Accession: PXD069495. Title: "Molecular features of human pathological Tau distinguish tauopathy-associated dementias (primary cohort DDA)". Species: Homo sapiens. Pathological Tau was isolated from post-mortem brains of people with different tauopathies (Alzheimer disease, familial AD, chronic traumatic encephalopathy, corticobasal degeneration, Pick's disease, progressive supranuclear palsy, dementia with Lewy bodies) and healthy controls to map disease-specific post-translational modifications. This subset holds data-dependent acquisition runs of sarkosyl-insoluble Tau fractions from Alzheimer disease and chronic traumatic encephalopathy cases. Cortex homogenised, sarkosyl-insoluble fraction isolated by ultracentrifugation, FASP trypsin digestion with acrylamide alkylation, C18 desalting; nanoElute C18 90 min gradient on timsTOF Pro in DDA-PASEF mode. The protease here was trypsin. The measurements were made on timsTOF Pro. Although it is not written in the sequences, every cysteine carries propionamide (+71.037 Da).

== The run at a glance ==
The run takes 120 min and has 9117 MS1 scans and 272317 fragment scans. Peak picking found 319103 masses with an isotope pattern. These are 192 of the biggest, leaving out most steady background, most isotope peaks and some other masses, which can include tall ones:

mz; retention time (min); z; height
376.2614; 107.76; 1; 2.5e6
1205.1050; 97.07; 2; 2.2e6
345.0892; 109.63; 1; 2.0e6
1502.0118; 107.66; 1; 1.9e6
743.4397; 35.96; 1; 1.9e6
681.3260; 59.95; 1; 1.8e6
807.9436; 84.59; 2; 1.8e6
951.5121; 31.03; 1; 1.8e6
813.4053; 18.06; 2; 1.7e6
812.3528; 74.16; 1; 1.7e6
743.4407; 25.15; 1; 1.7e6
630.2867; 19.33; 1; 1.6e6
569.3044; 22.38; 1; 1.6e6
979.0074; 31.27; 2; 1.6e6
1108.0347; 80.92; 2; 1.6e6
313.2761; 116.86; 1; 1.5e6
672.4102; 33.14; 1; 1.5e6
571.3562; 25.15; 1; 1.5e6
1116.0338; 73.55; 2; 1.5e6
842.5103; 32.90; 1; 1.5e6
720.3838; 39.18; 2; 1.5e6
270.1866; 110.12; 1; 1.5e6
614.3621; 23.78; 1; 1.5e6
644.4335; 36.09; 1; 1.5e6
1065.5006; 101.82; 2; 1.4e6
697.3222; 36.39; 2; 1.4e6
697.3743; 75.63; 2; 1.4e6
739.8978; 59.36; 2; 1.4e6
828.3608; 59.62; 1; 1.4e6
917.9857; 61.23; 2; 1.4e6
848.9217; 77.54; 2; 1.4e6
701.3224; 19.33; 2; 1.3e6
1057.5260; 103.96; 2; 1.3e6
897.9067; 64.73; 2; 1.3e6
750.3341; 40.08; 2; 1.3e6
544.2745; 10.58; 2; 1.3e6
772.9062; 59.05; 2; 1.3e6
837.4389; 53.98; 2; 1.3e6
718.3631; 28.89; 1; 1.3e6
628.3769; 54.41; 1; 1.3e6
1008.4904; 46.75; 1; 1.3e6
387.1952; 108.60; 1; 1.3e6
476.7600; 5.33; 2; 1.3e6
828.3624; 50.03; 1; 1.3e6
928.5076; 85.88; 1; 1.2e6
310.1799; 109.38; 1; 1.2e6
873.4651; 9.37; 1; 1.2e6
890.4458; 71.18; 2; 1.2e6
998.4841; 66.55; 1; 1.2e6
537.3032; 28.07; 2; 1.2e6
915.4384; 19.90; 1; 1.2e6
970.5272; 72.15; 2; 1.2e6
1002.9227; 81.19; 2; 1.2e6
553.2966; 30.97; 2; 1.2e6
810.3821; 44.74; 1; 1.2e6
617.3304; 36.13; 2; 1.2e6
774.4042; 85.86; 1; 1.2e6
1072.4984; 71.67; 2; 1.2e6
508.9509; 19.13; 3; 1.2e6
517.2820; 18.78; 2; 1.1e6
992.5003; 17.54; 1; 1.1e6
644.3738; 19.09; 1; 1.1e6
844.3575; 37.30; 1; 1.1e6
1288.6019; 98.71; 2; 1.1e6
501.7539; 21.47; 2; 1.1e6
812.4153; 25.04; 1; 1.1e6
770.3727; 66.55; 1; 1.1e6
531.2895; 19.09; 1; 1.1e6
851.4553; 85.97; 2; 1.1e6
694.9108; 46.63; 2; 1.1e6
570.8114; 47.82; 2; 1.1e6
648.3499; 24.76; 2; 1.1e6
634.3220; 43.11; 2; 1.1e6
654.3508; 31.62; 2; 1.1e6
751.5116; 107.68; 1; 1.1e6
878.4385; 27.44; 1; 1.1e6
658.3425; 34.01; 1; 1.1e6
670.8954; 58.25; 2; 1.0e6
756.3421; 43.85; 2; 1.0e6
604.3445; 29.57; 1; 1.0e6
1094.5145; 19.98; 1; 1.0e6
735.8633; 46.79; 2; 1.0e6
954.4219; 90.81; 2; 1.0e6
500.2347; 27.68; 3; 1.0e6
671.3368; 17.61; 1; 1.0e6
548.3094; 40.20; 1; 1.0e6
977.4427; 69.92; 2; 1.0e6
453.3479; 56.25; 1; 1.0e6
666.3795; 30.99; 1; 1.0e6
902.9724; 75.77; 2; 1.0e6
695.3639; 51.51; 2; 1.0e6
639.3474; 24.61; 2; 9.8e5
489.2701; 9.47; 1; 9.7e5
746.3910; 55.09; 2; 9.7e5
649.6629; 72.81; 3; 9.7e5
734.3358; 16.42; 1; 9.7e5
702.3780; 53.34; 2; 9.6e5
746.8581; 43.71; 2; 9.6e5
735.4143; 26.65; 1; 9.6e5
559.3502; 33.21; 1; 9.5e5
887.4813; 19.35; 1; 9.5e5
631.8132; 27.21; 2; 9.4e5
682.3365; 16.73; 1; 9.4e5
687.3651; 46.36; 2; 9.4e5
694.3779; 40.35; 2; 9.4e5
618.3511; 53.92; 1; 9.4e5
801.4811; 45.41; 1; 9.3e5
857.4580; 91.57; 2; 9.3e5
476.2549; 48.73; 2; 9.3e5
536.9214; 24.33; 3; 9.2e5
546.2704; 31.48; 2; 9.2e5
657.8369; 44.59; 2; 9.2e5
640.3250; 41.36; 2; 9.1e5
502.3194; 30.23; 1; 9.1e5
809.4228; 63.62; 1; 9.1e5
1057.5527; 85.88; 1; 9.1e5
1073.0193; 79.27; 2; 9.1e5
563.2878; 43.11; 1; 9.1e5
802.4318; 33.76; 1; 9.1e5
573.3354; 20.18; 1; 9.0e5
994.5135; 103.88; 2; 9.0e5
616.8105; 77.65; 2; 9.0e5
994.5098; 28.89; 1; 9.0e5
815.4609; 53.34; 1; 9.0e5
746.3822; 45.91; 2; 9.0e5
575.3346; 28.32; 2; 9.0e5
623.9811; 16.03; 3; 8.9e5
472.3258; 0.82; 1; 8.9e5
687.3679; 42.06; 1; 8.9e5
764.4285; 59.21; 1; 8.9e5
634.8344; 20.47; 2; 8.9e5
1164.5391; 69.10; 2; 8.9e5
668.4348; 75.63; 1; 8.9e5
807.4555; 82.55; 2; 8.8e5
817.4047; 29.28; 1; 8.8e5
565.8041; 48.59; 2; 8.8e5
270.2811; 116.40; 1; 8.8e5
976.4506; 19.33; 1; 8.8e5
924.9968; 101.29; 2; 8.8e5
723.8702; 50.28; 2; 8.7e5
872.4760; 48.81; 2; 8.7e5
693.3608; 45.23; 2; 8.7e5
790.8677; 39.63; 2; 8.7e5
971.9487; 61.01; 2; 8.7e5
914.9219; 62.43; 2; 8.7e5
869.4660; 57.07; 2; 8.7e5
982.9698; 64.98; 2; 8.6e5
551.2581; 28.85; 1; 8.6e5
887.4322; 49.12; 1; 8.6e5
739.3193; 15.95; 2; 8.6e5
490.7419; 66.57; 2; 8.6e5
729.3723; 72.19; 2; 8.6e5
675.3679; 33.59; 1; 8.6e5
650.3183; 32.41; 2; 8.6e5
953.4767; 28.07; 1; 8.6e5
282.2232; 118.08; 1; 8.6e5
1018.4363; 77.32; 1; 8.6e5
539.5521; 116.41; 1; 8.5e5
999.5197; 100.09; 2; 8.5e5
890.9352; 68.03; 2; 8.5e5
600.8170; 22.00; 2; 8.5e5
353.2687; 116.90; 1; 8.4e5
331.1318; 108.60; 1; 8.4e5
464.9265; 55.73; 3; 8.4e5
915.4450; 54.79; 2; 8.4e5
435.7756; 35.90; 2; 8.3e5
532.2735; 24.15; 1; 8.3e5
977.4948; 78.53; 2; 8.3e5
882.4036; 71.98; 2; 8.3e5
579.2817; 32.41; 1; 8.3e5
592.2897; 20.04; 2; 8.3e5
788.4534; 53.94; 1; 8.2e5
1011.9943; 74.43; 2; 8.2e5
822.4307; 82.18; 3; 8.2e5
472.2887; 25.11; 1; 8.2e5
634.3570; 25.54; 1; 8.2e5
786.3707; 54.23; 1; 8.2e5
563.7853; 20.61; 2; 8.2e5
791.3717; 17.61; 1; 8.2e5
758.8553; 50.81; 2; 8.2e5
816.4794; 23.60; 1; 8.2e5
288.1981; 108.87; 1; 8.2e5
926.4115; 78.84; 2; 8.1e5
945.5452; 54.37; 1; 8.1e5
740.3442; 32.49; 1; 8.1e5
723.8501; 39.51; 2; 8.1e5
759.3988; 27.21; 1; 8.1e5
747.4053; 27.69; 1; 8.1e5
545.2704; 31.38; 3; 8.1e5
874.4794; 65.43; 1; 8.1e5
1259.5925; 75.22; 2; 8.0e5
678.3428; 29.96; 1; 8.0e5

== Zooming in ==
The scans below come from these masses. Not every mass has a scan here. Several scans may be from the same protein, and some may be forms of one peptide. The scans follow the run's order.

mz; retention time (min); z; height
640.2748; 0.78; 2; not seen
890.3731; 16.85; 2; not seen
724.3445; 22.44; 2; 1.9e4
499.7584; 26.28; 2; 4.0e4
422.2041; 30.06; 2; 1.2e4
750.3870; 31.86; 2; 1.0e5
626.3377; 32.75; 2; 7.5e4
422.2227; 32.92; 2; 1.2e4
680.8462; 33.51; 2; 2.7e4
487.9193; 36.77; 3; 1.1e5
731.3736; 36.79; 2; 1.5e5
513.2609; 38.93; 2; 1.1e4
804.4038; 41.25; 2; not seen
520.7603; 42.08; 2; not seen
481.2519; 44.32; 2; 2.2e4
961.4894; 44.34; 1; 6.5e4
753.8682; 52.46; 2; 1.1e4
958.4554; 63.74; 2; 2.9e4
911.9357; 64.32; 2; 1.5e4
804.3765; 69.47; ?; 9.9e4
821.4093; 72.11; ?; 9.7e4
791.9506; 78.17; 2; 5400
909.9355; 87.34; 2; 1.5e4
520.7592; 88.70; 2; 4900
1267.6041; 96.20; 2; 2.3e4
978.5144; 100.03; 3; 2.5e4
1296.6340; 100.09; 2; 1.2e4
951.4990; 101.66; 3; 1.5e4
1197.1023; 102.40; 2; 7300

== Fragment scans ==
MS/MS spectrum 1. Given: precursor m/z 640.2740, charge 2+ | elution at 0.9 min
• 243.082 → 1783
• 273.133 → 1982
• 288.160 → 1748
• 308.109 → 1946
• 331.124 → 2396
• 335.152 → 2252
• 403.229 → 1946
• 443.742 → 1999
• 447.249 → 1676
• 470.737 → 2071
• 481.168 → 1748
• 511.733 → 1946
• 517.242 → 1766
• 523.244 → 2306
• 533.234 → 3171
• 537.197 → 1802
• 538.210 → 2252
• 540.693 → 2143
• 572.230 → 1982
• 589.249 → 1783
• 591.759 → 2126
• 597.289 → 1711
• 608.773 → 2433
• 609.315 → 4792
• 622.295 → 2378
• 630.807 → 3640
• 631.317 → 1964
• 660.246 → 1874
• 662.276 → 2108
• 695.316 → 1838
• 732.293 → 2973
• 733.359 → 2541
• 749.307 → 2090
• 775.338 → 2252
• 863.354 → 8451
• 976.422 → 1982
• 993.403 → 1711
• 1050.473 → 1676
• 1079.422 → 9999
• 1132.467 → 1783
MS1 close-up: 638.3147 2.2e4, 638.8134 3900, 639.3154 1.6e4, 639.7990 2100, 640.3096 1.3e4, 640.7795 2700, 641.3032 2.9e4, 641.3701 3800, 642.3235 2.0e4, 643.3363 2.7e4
Peaks accounted for: 533.234 y4+; 662.276 y5+ +E; 749.307 y6+ +S; 863.354 y7+ +N; 1079.422 y9+ +SE; 288.160 b3+ +SLS; 732.293 y6-NH3+; 331.124 internal SEN
Candidates:
- SLSENSEEDNR	0.99

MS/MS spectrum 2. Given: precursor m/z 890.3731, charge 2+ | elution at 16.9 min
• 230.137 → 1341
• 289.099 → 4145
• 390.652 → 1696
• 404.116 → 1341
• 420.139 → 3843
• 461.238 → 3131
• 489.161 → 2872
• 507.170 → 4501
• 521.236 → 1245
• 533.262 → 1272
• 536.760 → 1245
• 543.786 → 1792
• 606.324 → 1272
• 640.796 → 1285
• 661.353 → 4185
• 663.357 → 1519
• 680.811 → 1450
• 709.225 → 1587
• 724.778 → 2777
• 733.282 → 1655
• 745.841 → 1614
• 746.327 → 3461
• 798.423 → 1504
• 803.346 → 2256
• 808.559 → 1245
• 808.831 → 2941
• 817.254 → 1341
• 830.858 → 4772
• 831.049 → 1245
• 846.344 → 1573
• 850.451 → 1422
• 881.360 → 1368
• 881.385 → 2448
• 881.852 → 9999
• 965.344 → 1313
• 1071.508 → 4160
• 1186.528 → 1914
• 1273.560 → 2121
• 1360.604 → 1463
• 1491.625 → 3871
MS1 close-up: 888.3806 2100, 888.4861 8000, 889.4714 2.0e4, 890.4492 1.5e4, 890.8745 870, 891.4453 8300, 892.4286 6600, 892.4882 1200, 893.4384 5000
Peaks accounted for: 461.238 y4+; 661.353 y6+ +SL; 798.423 y7+ +H; 1071.508 y10+ +GSE; 1186.528 y11+ +D; 1273.560 y12+ +S; 1360.604 y13+ +S; 680.811 y13++; 1491.625 y14+ +M; 746.327 y14++; 803.346 y15++ +N; 289.099 b2+ +CN; 420.139 b3+ +M; 507.170 b4+ +S; 709.225 b6+ +SD; 724.778 b13++; 489.161 b4-H2O+; 881.360 precursor-H2O++; 881.852 precursor-NH3++
Candidates:
- CNMSSDGSEHSLEGQK	0.99

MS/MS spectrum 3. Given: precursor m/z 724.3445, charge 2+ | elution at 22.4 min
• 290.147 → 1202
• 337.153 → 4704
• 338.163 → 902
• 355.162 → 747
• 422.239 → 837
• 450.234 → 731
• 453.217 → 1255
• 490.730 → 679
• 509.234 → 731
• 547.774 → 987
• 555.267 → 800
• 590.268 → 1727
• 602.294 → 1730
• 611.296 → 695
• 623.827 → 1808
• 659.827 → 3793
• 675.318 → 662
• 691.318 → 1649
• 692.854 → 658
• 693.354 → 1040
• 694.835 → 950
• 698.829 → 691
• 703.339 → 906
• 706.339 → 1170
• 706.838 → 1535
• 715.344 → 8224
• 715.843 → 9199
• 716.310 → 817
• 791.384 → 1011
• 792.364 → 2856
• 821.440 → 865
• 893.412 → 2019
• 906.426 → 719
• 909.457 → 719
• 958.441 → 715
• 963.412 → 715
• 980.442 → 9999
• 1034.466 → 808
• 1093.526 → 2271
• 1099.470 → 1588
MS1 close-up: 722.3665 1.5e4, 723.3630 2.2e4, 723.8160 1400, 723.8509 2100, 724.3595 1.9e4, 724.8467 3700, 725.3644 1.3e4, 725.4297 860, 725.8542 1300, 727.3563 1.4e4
Peaks accounted for: 290.147 y2+ +N[Deamidated]R; 453.217 y3+ +Y; 590.268 y4+ +H; 691.318 y5+ +T; 792.364 y6+ +T; 893.412 y7+ +T; 980.442 y8+ +S; 490.730 y8++; 1093.526 y9+ +I; 611.296 y10++ +Q; 659.827 y11++ +P; 355.162 b3+ +EPQ; 963.412 y8-NH3+; 602.294 y10-H2O++; 337.153 b3-H2O+; 450.234 b4-H2O+; 715.344 precursor-H2O++; 715.843 precursor-NH3++
Candidates:
- EPQISTTTHYN[Deamidated]R	0.98

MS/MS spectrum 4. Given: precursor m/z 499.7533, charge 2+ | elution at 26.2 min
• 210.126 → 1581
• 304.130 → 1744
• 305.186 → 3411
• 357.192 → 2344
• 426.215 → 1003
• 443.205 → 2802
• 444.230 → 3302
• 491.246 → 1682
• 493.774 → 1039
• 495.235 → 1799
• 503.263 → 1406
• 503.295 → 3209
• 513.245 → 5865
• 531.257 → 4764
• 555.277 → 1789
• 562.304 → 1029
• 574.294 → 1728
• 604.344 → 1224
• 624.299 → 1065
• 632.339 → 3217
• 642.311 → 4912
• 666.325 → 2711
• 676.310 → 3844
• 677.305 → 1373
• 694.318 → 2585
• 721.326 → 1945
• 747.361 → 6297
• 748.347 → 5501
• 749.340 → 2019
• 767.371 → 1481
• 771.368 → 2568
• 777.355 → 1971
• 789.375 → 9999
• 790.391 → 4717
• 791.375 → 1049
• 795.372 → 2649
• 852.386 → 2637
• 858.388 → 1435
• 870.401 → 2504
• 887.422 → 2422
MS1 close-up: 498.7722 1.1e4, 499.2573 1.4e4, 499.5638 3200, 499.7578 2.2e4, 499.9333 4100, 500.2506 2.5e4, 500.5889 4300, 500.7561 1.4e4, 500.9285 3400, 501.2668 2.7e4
Peaks accounted for: -
Candidates: none found

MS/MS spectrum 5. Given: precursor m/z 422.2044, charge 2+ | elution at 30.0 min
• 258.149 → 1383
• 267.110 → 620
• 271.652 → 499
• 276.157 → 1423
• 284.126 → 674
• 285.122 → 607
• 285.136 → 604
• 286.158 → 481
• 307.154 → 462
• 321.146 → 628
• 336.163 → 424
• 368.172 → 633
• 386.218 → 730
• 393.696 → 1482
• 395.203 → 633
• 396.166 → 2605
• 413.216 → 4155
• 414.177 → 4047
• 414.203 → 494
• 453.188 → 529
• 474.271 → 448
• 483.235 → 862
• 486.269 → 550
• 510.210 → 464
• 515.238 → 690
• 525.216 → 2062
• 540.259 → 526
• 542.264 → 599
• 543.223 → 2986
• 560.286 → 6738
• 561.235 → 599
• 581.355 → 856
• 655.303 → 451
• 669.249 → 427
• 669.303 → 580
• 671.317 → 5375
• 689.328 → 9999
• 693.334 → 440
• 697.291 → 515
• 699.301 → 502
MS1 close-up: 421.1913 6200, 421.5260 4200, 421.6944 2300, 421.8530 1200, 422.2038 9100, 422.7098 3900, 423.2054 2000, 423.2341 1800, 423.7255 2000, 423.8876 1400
Peaks accounted for: 276.157 y2+ +EK; 413.216 y3+ +H; 560.286 y4+ +F; 689.328 y5+ +E; 393.696 y6++ +P; 284.126 b3+ +GPE; 697.291 b6+ +FHE; 258.149 y2-H2O+; 395.203 y3-H2O+; 671.317 y5-H2O+; 336.163 y5-H2O++; 669.303 a6+; 267.110 internal HE; 285.136 internal FH; 396.166 internal EFH-H2O; 414.177 internal EFH; 543.223 internal EFHE
Candidates:
- GPEFHEK	0.99

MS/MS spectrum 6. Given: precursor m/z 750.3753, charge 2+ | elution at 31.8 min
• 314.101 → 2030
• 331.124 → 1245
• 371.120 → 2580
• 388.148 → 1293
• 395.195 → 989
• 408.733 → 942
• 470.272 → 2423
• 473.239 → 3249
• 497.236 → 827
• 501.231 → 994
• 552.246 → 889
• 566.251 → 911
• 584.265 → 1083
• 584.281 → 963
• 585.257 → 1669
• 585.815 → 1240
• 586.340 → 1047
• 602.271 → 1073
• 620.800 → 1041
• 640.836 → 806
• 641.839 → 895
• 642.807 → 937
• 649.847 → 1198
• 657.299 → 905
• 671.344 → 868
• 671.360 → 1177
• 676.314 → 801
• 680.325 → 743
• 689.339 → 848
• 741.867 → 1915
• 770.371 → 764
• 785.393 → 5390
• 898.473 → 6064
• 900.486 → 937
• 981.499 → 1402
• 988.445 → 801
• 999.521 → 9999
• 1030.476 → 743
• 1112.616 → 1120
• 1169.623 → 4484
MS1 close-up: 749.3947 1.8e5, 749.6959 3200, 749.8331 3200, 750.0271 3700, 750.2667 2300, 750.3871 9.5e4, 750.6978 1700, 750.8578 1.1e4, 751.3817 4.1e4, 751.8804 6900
Peaks accounted for: 470.272 y4+; 671.344 y6+ +NS; 785.393 y7+ +N; 898.473 y8+ +L; 999.521 y9+ +T; 1112.616 y10+ +L; 1169.623 y11+ +G; 649.847 y12++ +E; 331.124 b3+ +SNE; 388.148 b4+ +G; 501.231 b5+ +L; 602.271 b6+ +T; 1030.476 b10+; 584.281 b11++ +H; 981.499 y9-H2O+; 640.836 y12-H2O++; 314.101 b3-NH3+; 371.120 b4-NH3+; 584.265 b6-H2O+; 585.257 b6-NH3+; 473.239 a5+; 741.867 precursor-NH3++
Candidates:
- SNEGLTLNNSHVSK	0.99

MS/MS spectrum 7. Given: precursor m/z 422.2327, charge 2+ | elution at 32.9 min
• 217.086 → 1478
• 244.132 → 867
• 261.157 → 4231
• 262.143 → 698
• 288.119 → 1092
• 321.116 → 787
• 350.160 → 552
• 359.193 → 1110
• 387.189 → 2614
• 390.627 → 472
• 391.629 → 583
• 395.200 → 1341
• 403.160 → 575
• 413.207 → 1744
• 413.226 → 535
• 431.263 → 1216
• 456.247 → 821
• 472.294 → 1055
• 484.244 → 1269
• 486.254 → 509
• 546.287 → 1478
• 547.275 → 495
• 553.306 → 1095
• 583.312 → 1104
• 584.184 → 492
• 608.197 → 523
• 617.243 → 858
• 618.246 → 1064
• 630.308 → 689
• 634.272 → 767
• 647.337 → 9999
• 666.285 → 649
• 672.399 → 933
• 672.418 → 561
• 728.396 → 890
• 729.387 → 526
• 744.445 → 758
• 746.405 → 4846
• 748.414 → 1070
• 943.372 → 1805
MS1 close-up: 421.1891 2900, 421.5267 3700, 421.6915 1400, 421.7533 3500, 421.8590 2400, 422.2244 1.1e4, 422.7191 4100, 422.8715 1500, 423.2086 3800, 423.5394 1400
Peaks accounted for: 261.157 y2+ +NK; 431.263 y4+ +AV; 546.287 y5+ +D; 647.337 y6+ +T; 746.405 y7+ +V; 413.207 b4+; 484.244 b5+ +A; 583.312 b6+ +V; 244.132 y2-NH3+; 630.308 y6-NH3+; 728.396 y7-H2O+; 729.387 y7-NH3+; 395.200 b4-H2O+; 456.247 a5+; 413.226 precursor-H2O++; 288.119 internal TDA; 387.189 internal VTDA
Candidates:
- PVTDAVNK	0.99

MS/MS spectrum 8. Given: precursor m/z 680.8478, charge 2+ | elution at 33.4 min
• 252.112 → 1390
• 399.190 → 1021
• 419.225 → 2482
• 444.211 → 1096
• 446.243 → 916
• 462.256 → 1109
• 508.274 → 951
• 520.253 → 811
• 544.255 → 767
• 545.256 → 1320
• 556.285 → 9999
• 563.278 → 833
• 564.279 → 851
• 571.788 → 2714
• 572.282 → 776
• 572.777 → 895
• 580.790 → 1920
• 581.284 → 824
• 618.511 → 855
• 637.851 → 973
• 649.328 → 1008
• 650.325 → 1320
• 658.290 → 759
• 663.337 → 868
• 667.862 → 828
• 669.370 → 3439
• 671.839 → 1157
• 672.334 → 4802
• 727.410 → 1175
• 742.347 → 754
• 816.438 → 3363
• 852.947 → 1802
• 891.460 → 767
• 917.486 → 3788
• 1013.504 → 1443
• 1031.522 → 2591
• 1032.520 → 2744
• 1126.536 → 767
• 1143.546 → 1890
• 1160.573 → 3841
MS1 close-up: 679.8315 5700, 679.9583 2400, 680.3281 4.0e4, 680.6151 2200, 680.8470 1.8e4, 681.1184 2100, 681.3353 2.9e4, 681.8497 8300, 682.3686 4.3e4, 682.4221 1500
Peaks accounted for: 419.225 y4+; 556.285 y5+ +H; 669.370 y6+ +I; 816.438 y7+ +F; 917.486 y8+ +T; 1031.522 y9+ +N; 1160.573 y10+ +E; 580.790 y10++; 444.211 b4+; 545.256 b5+ +T; 1143.546 y10-NH3+; 571.788 y10-H2O++; 572.282 y10-NH3++; 671.839 precursor-H2O++; 672.334 precursor-NH3++; 252.112 internal HN; 1032.520 y9+ 13C
Candidates:
- SLENTFIHNTGK	0.99

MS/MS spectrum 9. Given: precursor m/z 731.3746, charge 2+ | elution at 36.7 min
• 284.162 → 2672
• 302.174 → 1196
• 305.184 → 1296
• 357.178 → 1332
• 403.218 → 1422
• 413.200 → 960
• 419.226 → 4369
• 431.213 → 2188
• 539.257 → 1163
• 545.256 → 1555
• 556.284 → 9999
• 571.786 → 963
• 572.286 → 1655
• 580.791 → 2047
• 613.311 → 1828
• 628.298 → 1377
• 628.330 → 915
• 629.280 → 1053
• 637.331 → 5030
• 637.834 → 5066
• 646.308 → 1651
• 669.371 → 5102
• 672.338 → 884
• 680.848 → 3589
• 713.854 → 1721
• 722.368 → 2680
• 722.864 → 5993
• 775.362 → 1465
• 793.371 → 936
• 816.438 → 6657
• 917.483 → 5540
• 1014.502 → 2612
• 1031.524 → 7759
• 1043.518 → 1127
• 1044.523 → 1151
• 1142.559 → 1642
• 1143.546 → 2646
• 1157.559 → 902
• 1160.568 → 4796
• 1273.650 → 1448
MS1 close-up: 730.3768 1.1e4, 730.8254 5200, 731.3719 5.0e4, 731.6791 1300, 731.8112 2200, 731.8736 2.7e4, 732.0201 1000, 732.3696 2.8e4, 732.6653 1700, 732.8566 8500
Compared with scan 8, the neutral mass is about 101.05 Da heavier. Recurring here: scan 8's y4+, y5+, y6+, y7+, y8+, y9+, y10+ and y10++. Moved by the same mass: scan 8's b4+ to 545.256 (b5+ here), b5+ to 646.308 (b6+ here).
Peaks accounted for: 305.184 y3+ +TGK; 419.226 y4+ +N; 556.284 y5+ +H; 669.371 y6+ +I; 816.438 y7+ +F; 917.483 y8+ +T; 1031.524 y9+ +N; 1160.568 y10+ +E; 580.791 y10++; 1273.650 y11+ +L; 637.331 y11++; 680.848 y12++ +S; 302.174 b3+ +TSL; 431.213 b4+ +E; 545.256 b5+ +N; 646.308 b6+ +T; 793.371 b7+ +F; 1043.518 b9+ +IH; 1157.559 b10+ +N; 539.257 y5-NH3+; 1014.502 y9-NH3+; 1142.559 y10-H2O+; 1143.546 y10-NH3+; 571.786 y10-H2O++; 572.286 y10-NH3++; 628.330 y11-H2O++; 672.338 y12-NH3++; 284.162 b3-H2O+; 413.200 b4-H2O+; 628.298 b6-H2O+; 629.280 b6-NH3+; 775.362 b7-H2O+; 403.218 a4+; 722.368 precursor-H2O++; 722.864 precursor-NH3++; 357.178 internal LEN; 637.834 y11++ 13C; 1044.523 b9+ 13C
Candidates:
- TSLENTFIHNTGK	0.99

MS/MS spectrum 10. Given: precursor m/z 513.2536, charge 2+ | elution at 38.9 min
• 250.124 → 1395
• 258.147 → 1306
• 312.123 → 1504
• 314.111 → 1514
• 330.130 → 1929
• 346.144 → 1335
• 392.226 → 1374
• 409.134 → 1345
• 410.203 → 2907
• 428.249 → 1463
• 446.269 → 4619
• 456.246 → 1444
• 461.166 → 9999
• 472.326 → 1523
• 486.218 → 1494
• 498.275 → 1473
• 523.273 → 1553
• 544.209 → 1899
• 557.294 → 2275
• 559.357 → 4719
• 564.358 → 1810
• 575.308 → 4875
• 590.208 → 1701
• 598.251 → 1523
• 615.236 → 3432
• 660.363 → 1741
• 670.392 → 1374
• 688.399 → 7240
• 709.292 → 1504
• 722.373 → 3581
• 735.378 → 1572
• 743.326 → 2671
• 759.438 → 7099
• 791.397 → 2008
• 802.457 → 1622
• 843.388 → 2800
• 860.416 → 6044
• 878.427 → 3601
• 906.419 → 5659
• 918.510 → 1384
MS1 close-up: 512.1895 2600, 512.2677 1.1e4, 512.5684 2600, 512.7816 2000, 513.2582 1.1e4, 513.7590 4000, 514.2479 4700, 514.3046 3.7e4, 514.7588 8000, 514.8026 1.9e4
Peaks accounted for: 446.269 y4+; 575.308 y5+ +E; 722.373 y6+ +F; 791.397 y7+ +S[Dehydrated]; 878.427 y8+ +S; 709.292 b6+; 428.249 y4-H2O+; 557.294 y5-H2O+; 860.416 y8-H2O+; 312.123 internal EEA-H2O; 330.130 internal EEA; 346.144 internal S[Dehydrated]FE
Candidates:
- FSS[Dehydrated]FEEAVK	0.80
- FS[Dehydrated]SFEEAVK	0.10

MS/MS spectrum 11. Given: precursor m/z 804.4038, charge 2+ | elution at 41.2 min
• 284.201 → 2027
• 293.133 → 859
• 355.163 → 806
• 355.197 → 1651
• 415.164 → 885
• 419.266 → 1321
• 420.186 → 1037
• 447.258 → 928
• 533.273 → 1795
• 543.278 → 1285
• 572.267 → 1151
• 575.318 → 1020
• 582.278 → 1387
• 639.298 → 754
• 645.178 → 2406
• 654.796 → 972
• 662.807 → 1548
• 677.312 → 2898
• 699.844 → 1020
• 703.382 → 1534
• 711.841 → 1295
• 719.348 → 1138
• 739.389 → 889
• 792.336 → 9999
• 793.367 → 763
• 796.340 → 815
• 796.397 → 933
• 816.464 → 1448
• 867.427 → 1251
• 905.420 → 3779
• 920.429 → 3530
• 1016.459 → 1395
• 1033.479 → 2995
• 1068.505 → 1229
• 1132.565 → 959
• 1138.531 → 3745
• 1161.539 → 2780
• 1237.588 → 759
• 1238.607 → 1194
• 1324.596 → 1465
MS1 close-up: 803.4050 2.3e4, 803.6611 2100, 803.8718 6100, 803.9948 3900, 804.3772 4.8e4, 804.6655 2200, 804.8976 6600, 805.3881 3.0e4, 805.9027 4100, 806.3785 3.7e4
Peaks accounted for: 677.312 y6+; 792.336 y7+ +D; 905.420 y8+ +L; 1033.479 y9+ +Q; 1161.539 y10+ +Q; 1324.596 y11+ +Y; 662.807 y11++; 719.348 y12++ +L; 284.201 b3+ +AVL; 447.258 b4+ +Y; 575.318 b5+ +Q; 703.382 b6+ +Q; 816.464 b7+ +L; 1016.459 y9-NH3+; 572.267 y10-H2O++; 419.266 a4+; 420.186 internal YQQ; 533.273 internal LYQQ
Candidates:
- AVLYQQLDGEDQTK	0.99

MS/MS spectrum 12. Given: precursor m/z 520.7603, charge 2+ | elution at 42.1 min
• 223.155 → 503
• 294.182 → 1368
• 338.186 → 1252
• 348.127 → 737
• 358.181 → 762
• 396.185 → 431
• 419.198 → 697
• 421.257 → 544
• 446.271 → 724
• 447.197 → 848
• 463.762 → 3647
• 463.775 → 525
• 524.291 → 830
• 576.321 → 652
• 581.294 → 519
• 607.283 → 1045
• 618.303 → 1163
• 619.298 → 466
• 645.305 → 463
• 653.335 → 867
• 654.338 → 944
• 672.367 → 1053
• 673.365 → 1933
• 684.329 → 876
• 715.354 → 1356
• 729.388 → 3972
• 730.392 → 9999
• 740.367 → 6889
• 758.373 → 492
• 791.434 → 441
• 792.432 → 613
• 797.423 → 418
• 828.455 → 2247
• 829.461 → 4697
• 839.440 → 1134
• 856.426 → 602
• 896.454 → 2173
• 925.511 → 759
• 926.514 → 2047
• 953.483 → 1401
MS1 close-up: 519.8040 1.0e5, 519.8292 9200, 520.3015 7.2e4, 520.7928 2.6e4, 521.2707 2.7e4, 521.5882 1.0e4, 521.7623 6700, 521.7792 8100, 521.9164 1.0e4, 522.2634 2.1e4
Peaks accounted for: 294.182 y2+ +FK; 524.291 y4+ +MV; 653.335 y5+ +E; 740.367 y6+ +S; 839.440 y7+ +V; 896.454 y8+ +G; 953.483 y9+ +G
Candidates:
- SGGVSEMVFK	0.99

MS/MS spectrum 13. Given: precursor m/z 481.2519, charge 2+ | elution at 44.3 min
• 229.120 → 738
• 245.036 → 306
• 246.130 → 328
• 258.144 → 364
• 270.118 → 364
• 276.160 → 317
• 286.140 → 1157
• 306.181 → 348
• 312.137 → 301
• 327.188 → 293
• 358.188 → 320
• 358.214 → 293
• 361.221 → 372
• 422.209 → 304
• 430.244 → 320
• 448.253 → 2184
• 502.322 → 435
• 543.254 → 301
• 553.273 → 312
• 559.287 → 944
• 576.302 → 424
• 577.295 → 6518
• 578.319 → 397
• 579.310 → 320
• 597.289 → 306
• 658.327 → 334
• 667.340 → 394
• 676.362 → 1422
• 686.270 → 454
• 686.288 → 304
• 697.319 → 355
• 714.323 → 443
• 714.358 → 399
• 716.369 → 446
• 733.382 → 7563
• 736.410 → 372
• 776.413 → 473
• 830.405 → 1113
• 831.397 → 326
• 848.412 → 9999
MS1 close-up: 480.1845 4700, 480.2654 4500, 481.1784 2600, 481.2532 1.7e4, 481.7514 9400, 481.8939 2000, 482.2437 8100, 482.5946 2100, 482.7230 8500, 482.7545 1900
Peaks accounted for: 361.221 y3+ +VSR; 448.253 y4+ +S; 577.295 y5+ +E; 676.362 y6+ +V; 733.382 y7+ +G; 848.412 y8+ +D; 229.120 b2+ +ID; 286.140 b3+ +G; 430.244 y4-H2O+; 559.287 y5-H2O+; 716.369 y7-NH3+; 358.188 y7-H2O++; 830.405 y8-H2O+; 831.397 y8-NH3+; 258.144 a3+
Candidates:
- IDGVESVSR	0.99

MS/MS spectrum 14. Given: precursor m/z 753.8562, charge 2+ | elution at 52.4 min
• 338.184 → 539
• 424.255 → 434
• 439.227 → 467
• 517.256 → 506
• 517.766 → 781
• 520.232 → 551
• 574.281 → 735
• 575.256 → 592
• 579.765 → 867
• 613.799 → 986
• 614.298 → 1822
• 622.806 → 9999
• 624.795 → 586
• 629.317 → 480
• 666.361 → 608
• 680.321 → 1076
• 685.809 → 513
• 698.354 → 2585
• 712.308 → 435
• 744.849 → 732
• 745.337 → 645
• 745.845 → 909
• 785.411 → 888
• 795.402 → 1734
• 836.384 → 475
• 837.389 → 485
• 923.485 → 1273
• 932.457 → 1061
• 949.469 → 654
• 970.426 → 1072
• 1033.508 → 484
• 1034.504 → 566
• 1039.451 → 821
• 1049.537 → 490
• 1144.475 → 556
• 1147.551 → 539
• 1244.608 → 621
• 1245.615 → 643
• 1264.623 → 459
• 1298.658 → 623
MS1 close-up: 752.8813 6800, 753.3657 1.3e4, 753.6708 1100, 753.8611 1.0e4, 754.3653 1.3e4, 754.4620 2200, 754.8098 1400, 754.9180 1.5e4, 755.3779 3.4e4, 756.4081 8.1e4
Peaks accounted for: 338.184 y2+ +YR; 439.227 y3+ +T; 666.361 y5+ +NL; 795.402 y6+ +E; 932.457 y7+ +H; 1033.508 y8+ +T; 517.256 y8++; 1147.551 y9+ +N; 574.281 y9++; 1244.608 y10+ +P; 622.806 y10++; 680.321 y11++ +D; 712.308 b6+; 613.799 y10-H2O++; 614.298 y10-NH3++; 744.849 precursor-H2O++; 745.337 precursor-NH3++; 745.845 precursor-NH3++ 13C; 1034.504 y8+ 13C; 1245.615 y10+ 13C
Candidates:
- FDPNTHENLTYR	0.99

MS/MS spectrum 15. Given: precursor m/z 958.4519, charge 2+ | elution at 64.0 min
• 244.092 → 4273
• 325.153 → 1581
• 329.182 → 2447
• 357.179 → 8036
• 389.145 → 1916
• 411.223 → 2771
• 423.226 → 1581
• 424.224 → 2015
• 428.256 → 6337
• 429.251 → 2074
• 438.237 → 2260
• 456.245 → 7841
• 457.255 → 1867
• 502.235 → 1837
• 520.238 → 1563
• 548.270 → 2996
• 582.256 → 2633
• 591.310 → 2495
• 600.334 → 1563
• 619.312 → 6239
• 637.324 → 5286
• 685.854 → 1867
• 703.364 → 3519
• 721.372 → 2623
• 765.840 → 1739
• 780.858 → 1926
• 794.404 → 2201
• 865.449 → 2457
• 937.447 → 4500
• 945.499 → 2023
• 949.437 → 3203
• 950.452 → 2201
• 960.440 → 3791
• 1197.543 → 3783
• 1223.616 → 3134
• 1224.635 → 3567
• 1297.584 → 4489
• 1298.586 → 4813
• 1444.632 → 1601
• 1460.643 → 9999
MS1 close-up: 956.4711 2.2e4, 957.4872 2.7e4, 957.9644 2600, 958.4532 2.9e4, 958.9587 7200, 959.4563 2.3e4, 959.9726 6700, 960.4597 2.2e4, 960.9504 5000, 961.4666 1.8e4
Peaks accounted for: 423.226 y3+ +FEK; 637.324 y5+ +DV; 794.404 y6+ +R[Deamidated]; 865.449 y7+ +A; 1297.584 y11+; 1460.643 y12+ +Y; 244.092 b3+ +GGE; 357.179 b4+ +L; 456.245 b5+ +V; 619.312 b6+ +Y; 438.237 b5-H2O+; 329.182 a4+; 949.437 precursor-H2O++; 1298.586 y11+ 13C
Candidates:
- GGELVYTDSEAR[Deamidated]DVFEK	0.90

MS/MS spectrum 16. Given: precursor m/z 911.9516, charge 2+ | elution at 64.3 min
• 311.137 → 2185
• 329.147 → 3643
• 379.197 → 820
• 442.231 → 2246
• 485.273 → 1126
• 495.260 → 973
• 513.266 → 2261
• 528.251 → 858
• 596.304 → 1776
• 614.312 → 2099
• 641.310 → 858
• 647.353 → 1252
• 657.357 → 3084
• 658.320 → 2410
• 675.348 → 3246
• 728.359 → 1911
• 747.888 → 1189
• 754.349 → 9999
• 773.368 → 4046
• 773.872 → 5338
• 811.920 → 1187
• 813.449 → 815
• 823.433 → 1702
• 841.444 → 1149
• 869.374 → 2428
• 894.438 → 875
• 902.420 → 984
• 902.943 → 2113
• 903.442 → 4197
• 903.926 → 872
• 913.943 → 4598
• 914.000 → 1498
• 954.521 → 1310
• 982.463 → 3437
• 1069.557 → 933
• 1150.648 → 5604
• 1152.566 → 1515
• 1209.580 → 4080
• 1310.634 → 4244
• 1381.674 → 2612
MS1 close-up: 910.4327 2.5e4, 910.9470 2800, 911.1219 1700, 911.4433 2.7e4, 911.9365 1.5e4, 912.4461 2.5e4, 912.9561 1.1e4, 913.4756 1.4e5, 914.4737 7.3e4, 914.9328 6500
Peaks accounted for: 528.251 y4+; 754.349 y6+ +PE; 869.374 y7+ +D; 982.463 y8+ +I; 1152.566 y10+ +GI; 1209.580 y11+ +G; 1310.634 y12+ +T; 1381.674 y13+ +A; 747.888 y14++ +I; 811.920 y15++ +Q; 329.147 b3+ +EAQ; 442.231 b4+ +I; 513.266 b5+ +A; 614.312 b6+ +T; 728.359 b8+ +GG; 841.444 b9+ +I; 954.521 b10+ +I; 1069.557 b11+ +D; 311.137 b3-H2O+; 495.260 b5-H2O+; 596.304 b6-H2O+; 823.433 b9-H2O+; 485.273 a5+; 813.449 a9+; 902.943 precursor-H2O++; 903.442 precursor-NH3++
Candidates:
- EAQIATGGIIDPEESHR	0.99

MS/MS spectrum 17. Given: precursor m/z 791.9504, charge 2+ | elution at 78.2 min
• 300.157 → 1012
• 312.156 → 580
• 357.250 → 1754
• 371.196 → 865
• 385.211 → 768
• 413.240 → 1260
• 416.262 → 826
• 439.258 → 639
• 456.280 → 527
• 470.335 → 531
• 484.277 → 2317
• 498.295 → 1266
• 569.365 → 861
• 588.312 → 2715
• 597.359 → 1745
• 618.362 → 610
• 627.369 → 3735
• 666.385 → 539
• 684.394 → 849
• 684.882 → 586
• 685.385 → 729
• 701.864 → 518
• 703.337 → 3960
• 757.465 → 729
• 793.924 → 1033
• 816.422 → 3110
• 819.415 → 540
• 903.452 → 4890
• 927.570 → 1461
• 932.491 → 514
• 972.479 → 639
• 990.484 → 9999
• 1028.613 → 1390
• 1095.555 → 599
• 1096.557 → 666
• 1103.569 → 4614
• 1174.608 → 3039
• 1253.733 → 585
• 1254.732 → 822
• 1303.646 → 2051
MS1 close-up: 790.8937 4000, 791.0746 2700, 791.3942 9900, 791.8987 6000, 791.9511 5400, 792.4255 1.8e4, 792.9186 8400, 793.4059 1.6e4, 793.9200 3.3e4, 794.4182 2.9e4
Peaks accounted for: 357.250 y3+ +PLK; 470.335 y4+ +L; 757.465 y6+ +CL; 927.570 y8+ +GL; 1028.613 y9+ +T; 1253.733 y11+ +PQ; 627.369 y11++; 684.882 y12++ +D; 618.362 y11-H2O++; 312.156 b3-H2O+; 1095.555 b10-H2O+; 685.385 y12++ 13C; 1096.557 b10-H2O+ 13C; 1254.732 y11+ 13C
Candidates:
- ITDPQTGLCLLPLK	0.99

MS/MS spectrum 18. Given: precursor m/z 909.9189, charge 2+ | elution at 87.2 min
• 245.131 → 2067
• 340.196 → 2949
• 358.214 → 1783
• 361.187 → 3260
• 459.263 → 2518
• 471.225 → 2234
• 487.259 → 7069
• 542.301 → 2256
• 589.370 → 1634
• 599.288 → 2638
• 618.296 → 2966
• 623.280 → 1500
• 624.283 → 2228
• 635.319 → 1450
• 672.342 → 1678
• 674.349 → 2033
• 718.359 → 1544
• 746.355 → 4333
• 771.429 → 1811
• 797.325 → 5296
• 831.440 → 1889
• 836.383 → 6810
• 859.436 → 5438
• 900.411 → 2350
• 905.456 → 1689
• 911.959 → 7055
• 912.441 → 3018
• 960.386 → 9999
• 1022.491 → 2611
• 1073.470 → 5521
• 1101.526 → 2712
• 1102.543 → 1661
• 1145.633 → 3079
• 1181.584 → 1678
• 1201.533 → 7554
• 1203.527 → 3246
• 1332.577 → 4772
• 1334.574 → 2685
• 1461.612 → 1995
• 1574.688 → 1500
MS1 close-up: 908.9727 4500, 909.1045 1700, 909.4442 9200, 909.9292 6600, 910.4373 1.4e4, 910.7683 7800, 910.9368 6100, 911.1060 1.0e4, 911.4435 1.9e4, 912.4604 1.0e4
Peaks accounted for: 361.187 y3+ +ADR; 623.280 y5+ +FD; 797.325 y6+ +C; 960.386 y7+ +Y; 1073.470 y8+ +I; 1201.533 y9+ +Q; 1332.577 y10+ +M; 1461.612 y11+ +E; 1574.688 y12+ +L; 836.383 y13++ +P; 245.131 b2+ +FP; 358.214 b3+ +L; 487.259 b4+ +E; 618.296 b5+ +M; 746.355 b6+ +Q; 859.436 b7+ +I; 1022.491 b8+ +Y; 340.196 b3-H2O+; 459.263 a4+; 718.359 a6+; 831.440 a7+; 471.225 internal PLEM; 599.288 internal PLEMQ
Candidates:
- FPLEMQIYCFDADR	0.99

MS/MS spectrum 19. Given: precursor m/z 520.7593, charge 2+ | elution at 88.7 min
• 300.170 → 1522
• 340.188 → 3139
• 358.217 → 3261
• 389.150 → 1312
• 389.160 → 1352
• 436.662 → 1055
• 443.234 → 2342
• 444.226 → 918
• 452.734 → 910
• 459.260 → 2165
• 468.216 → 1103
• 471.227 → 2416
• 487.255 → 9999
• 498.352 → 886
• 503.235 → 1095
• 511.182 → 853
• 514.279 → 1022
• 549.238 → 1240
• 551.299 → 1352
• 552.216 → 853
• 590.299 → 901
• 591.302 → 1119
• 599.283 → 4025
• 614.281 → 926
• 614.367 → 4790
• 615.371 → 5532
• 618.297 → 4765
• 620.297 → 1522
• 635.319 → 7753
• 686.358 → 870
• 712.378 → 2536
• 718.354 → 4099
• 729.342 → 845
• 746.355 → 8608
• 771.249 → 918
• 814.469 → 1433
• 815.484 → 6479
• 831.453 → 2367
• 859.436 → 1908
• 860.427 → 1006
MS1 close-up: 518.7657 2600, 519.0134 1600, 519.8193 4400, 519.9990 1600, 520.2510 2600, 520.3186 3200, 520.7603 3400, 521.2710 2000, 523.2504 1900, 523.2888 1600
Against scan 18, the neutral mass is about 778.32 Da lighter. Recurring here: that scan's b3+, b4+, b5+, b6+ and b7+.
Peaks accounted for: 358.217 b3+ +FPL; 487.255 b4+ +E; 618.297 b5+ +M; 746.355 b6+ +Q; 859.436 b7+ +I; 459.260 a4+; 590.299 a5+; 340.188 internal PLE; 389.150 internal EMQ; 471.227 internal PLEM; 599.283 internal PLEMQ
Candidates:
- FPLEMQIY	0.95

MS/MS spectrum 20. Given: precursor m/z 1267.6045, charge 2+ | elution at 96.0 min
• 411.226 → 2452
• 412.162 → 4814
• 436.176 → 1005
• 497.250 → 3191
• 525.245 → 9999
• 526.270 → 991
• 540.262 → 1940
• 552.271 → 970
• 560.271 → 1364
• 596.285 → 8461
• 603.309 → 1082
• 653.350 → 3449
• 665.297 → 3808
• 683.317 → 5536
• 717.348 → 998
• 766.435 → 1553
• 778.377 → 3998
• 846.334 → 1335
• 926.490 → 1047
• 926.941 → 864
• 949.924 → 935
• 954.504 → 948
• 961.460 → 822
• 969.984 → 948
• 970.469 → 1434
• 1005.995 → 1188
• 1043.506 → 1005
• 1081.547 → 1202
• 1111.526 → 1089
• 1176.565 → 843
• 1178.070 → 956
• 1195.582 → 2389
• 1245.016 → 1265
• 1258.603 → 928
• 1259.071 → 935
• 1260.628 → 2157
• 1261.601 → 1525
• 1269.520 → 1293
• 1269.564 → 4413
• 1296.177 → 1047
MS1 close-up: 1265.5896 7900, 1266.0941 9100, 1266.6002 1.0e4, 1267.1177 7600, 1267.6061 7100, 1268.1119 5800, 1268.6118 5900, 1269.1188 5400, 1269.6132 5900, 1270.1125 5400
Peaks accounted for: 411.226 y3+ +YTK; 540.262 y4+ +E; 653.350 y5+ +L; 766.435 y6+ +I; 1081.547 y9+ +EGE; 1195.582 y10+ +N; 412.162 b3+ +[Gln->pyro-Glu]-QWN; 525.245 b4+ +L; 596.285 b5+ +A; 683.317 b6+ +S; 961.460 y17-NH3++; 665.297 b6-H2O+; 497.250 a4+; 1258.603 precursor-H2O++; 1259.071 precursor-NH3++
Candidates:
- [Gln->pyro-Glu]-QWNLASPSEETLNEGEILEYTK	0.90

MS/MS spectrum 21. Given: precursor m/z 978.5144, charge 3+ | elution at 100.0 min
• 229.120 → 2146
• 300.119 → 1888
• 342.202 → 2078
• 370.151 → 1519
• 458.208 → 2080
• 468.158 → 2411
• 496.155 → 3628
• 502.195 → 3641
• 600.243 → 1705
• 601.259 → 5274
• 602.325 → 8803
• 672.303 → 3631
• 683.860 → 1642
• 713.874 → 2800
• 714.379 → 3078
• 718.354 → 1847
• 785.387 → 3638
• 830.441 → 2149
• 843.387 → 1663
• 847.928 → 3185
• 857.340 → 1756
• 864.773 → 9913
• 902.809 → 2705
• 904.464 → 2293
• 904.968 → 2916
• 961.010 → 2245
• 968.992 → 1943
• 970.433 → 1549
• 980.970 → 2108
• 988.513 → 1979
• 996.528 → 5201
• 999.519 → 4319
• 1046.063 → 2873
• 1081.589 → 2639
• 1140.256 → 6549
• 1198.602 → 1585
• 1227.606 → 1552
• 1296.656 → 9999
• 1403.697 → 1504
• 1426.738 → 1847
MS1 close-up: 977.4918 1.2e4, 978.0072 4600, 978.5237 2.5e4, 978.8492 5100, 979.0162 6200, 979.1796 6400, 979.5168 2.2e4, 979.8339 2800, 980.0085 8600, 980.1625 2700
Peaks accounted for: 602.325 y6+; 830.441 y8+ +ID; 683.860 y14++; 847.928 y17++ +EAQ; 904.464 y18++ +L; 961.010 y19++ +L; 996.528 y20++ +A; 1046.063 y21++ +V; 1081.589 y22++ +A; 1296.656 y26++; 864.773 y26+++; 229.120 b2+ +DL; 342.202 b3+ +L; 843.387 b8+; 300.119 internal PSD; 502.195 internal PSDMA; 904.968 y18++ 13C
Candidates:
- DLLPSDMAVALLEAQAGTGHIIDPATSAR	0.90

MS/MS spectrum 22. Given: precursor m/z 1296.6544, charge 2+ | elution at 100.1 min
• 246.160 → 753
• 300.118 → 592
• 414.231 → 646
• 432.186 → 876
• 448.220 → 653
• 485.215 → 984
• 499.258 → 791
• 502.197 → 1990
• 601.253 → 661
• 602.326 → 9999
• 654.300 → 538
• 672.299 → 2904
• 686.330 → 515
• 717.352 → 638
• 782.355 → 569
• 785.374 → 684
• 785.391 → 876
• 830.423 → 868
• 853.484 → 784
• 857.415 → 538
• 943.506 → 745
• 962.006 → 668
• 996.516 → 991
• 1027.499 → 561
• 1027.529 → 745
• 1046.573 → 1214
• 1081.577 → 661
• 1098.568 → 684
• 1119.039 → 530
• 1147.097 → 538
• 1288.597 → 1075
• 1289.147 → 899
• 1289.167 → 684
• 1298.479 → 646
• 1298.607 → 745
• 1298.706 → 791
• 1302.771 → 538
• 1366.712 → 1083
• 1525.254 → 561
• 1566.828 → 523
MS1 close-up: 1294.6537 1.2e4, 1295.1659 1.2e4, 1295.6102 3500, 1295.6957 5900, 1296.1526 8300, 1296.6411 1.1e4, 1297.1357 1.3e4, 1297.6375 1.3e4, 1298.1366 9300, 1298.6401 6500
Relative to scan 21, the neutral mass is about 341.23 Da lighter. The peaks in common include scan 21's y6+, y8+, y20++ and y22++.
Peaks accounted for: 246.160 y2+ +AR; 602.326 y6+; 717.352 y7+ +D; 830.423 y8+ +I; 943.506 y9+ +I; 1366.712 y14+; 996.516 y20++; 1081.577 y22++ +AV; 1147.097 y23++ +M; 300.118 b3+ +PSD; 502.197 b5+ +MA; 672.299 b7+ +VA; 785.391 b8+ +L; 1027.499 b10+ +LE; 1098.568 b11+ +A; 654.300 b7-H2O+
Candidates:
- PSDMAVALLEAQAGTGHIIDPATSAR	0.99

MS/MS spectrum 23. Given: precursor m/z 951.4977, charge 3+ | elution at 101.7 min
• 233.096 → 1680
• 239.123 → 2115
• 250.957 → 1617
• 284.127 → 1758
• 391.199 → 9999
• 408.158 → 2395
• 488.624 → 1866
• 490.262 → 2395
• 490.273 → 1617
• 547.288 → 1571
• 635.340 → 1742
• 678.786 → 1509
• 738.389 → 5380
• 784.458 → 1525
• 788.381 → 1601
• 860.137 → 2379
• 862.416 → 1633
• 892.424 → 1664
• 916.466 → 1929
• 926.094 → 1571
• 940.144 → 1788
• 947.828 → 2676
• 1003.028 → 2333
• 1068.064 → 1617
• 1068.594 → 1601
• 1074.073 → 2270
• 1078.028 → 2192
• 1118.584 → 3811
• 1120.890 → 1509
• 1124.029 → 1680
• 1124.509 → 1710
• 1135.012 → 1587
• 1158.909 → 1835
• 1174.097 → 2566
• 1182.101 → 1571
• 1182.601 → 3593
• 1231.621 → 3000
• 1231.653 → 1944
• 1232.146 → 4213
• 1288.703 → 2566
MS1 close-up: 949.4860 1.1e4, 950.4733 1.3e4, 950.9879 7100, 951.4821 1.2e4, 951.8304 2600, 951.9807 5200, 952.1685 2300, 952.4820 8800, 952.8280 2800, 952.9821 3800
Peaks accounted for: 1003.028 y17++; 1182.101 y20++ +QTE; 391.199 b3+ +NYL; 490.262 b4+ +V; 1182.601 y20++ 13C
Candidates:
- NYLVQTEEQYVFIHDTLVEAILSK	0.60

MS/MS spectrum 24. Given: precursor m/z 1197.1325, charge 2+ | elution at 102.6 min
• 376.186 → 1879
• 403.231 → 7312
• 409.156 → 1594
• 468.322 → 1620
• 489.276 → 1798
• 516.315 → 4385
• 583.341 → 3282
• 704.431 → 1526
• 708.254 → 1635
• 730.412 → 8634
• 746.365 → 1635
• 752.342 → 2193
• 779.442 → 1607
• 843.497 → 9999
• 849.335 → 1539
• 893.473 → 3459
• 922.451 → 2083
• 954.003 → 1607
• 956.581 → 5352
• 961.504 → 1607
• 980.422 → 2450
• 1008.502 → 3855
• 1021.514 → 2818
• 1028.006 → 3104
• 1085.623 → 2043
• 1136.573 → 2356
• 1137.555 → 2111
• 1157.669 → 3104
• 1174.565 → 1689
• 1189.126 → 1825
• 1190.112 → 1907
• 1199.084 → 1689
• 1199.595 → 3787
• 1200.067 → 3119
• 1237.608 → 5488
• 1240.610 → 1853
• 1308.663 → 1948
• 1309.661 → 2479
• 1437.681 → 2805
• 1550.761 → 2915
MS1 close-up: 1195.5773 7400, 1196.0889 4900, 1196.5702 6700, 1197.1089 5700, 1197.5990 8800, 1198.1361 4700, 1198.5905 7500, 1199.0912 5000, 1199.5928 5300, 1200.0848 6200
Peaks accounted for: 403.231 y3+ +EVR; 516.315 y4+ +L; 893.473 y7+ +DYV; 1008.502 y8+ +D; 1136.573 y9+ +Q; 1237.608 y10+ +T; 1437.681 y12+ +EA; 1550.761 y13+ +L; 468.322 b4+; 583.341 b5+ +D; 730.412 b6+ +F; 843.497 b7+ +I; 956.581 b8+ +L; 1085.623 b9+ +E; 376.186 internal DFI
Candidates:
- LIIQDFILEATQDDYVLEVR	0.99

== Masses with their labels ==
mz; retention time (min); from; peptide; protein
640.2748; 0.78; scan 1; SLSENSEEDNR; PTPRZ1
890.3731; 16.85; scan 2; CNMSSDGSEHSLEGQK; PTPRZ1
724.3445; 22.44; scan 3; EPQISTTTHYN[Deamidated]R; PTPRZ1
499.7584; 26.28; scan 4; not assigned; -
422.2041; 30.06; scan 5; GPEFHEK; PLEC
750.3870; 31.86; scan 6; SNEGLTLNNSHVSK; CAMSAP2
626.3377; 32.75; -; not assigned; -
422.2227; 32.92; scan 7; PVTDAVNK; PLEC
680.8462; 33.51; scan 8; SLENTFIHNTGK; PTPRZ1
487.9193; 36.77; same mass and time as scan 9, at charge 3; TSLENTFIHNTGK; PTPRZ1
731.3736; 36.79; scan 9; TSLENTFIHNTGK; PTPRZ1
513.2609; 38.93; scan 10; FSS[Dehydrated]FEEAVK (site uncertain); PTPRZ1
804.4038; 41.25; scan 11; AVLYQQLDGEDQTK; PTPRZ1
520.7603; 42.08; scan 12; SGGVSEMVFK; PTPRZ1
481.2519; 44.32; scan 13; IDGVESVSR; PTPRZ1
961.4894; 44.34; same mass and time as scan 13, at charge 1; IDGVESVSR; PTPRZ1
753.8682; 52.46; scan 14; FDPNTHENLTYR; PLEC
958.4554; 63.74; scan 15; GGELVYTDSEAR[Deamidated]DVFEK; PLEC
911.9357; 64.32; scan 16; EAQIATGGIIDPEESHR; PLEC
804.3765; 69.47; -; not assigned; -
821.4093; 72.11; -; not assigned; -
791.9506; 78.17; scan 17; ITDPQTGLCLLPLK; PLEC
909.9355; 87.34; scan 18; FPLEMQIYCFDADR; PTPRZ1
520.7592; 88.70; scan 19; FPLEMQIY; PTPRZ1
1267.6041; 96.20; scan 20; [Gln->pyro-Glu]-QWNLASPSEETLNEGEILEYTK; CAMSAP2
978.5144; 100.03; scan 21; DLLPSDMAVALLEAQAGTGHIIDPATSAR; PLEC
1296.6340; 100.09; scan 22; PSDMAVALLEAQAGTGHIIDPATSAR; PLEC
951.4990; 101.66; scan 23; NYLVQTEEQYVFIHDTLVEAILSK (uncertain); PTPRZ1, if the peptide is right
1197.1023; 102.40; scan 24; LIIQDFILEATQDDYVLEVR; PTPRZ1

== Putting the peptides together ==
- Scans 1, 2, 3, 8, 9, 10, 11, 12, 13, 18, 19 and 24: 12 peptides of Receptor-type tyrosine-protein phosphatase zeta (PTPRZ1, P23471). These scans cover residues 88-100, 113-122, 133-171, 197-205, 347-360, 458-469, 1476-1486 and 2165-2184 of its 2315 residues. Scan 23 may belong here too.
- Scans 5, 7, 14, 15, 16, 17, 21 and 22: 8 peptides of Plectin (PLEC, Q15149). These scans cover residues 3028-3044, 3184-3212, 3225-3231, 3650-3661, 4181-4197, 4246-4259 and 4468-4475 of its 4684 residues.
- Scans 6 and 20: 2 peptides of Calmodulin-regulated spectrin-associated protein 2 (CAMSAP2, Q08AD1). These scans cover residues 464-477 and 872-893 of its 1489 residues.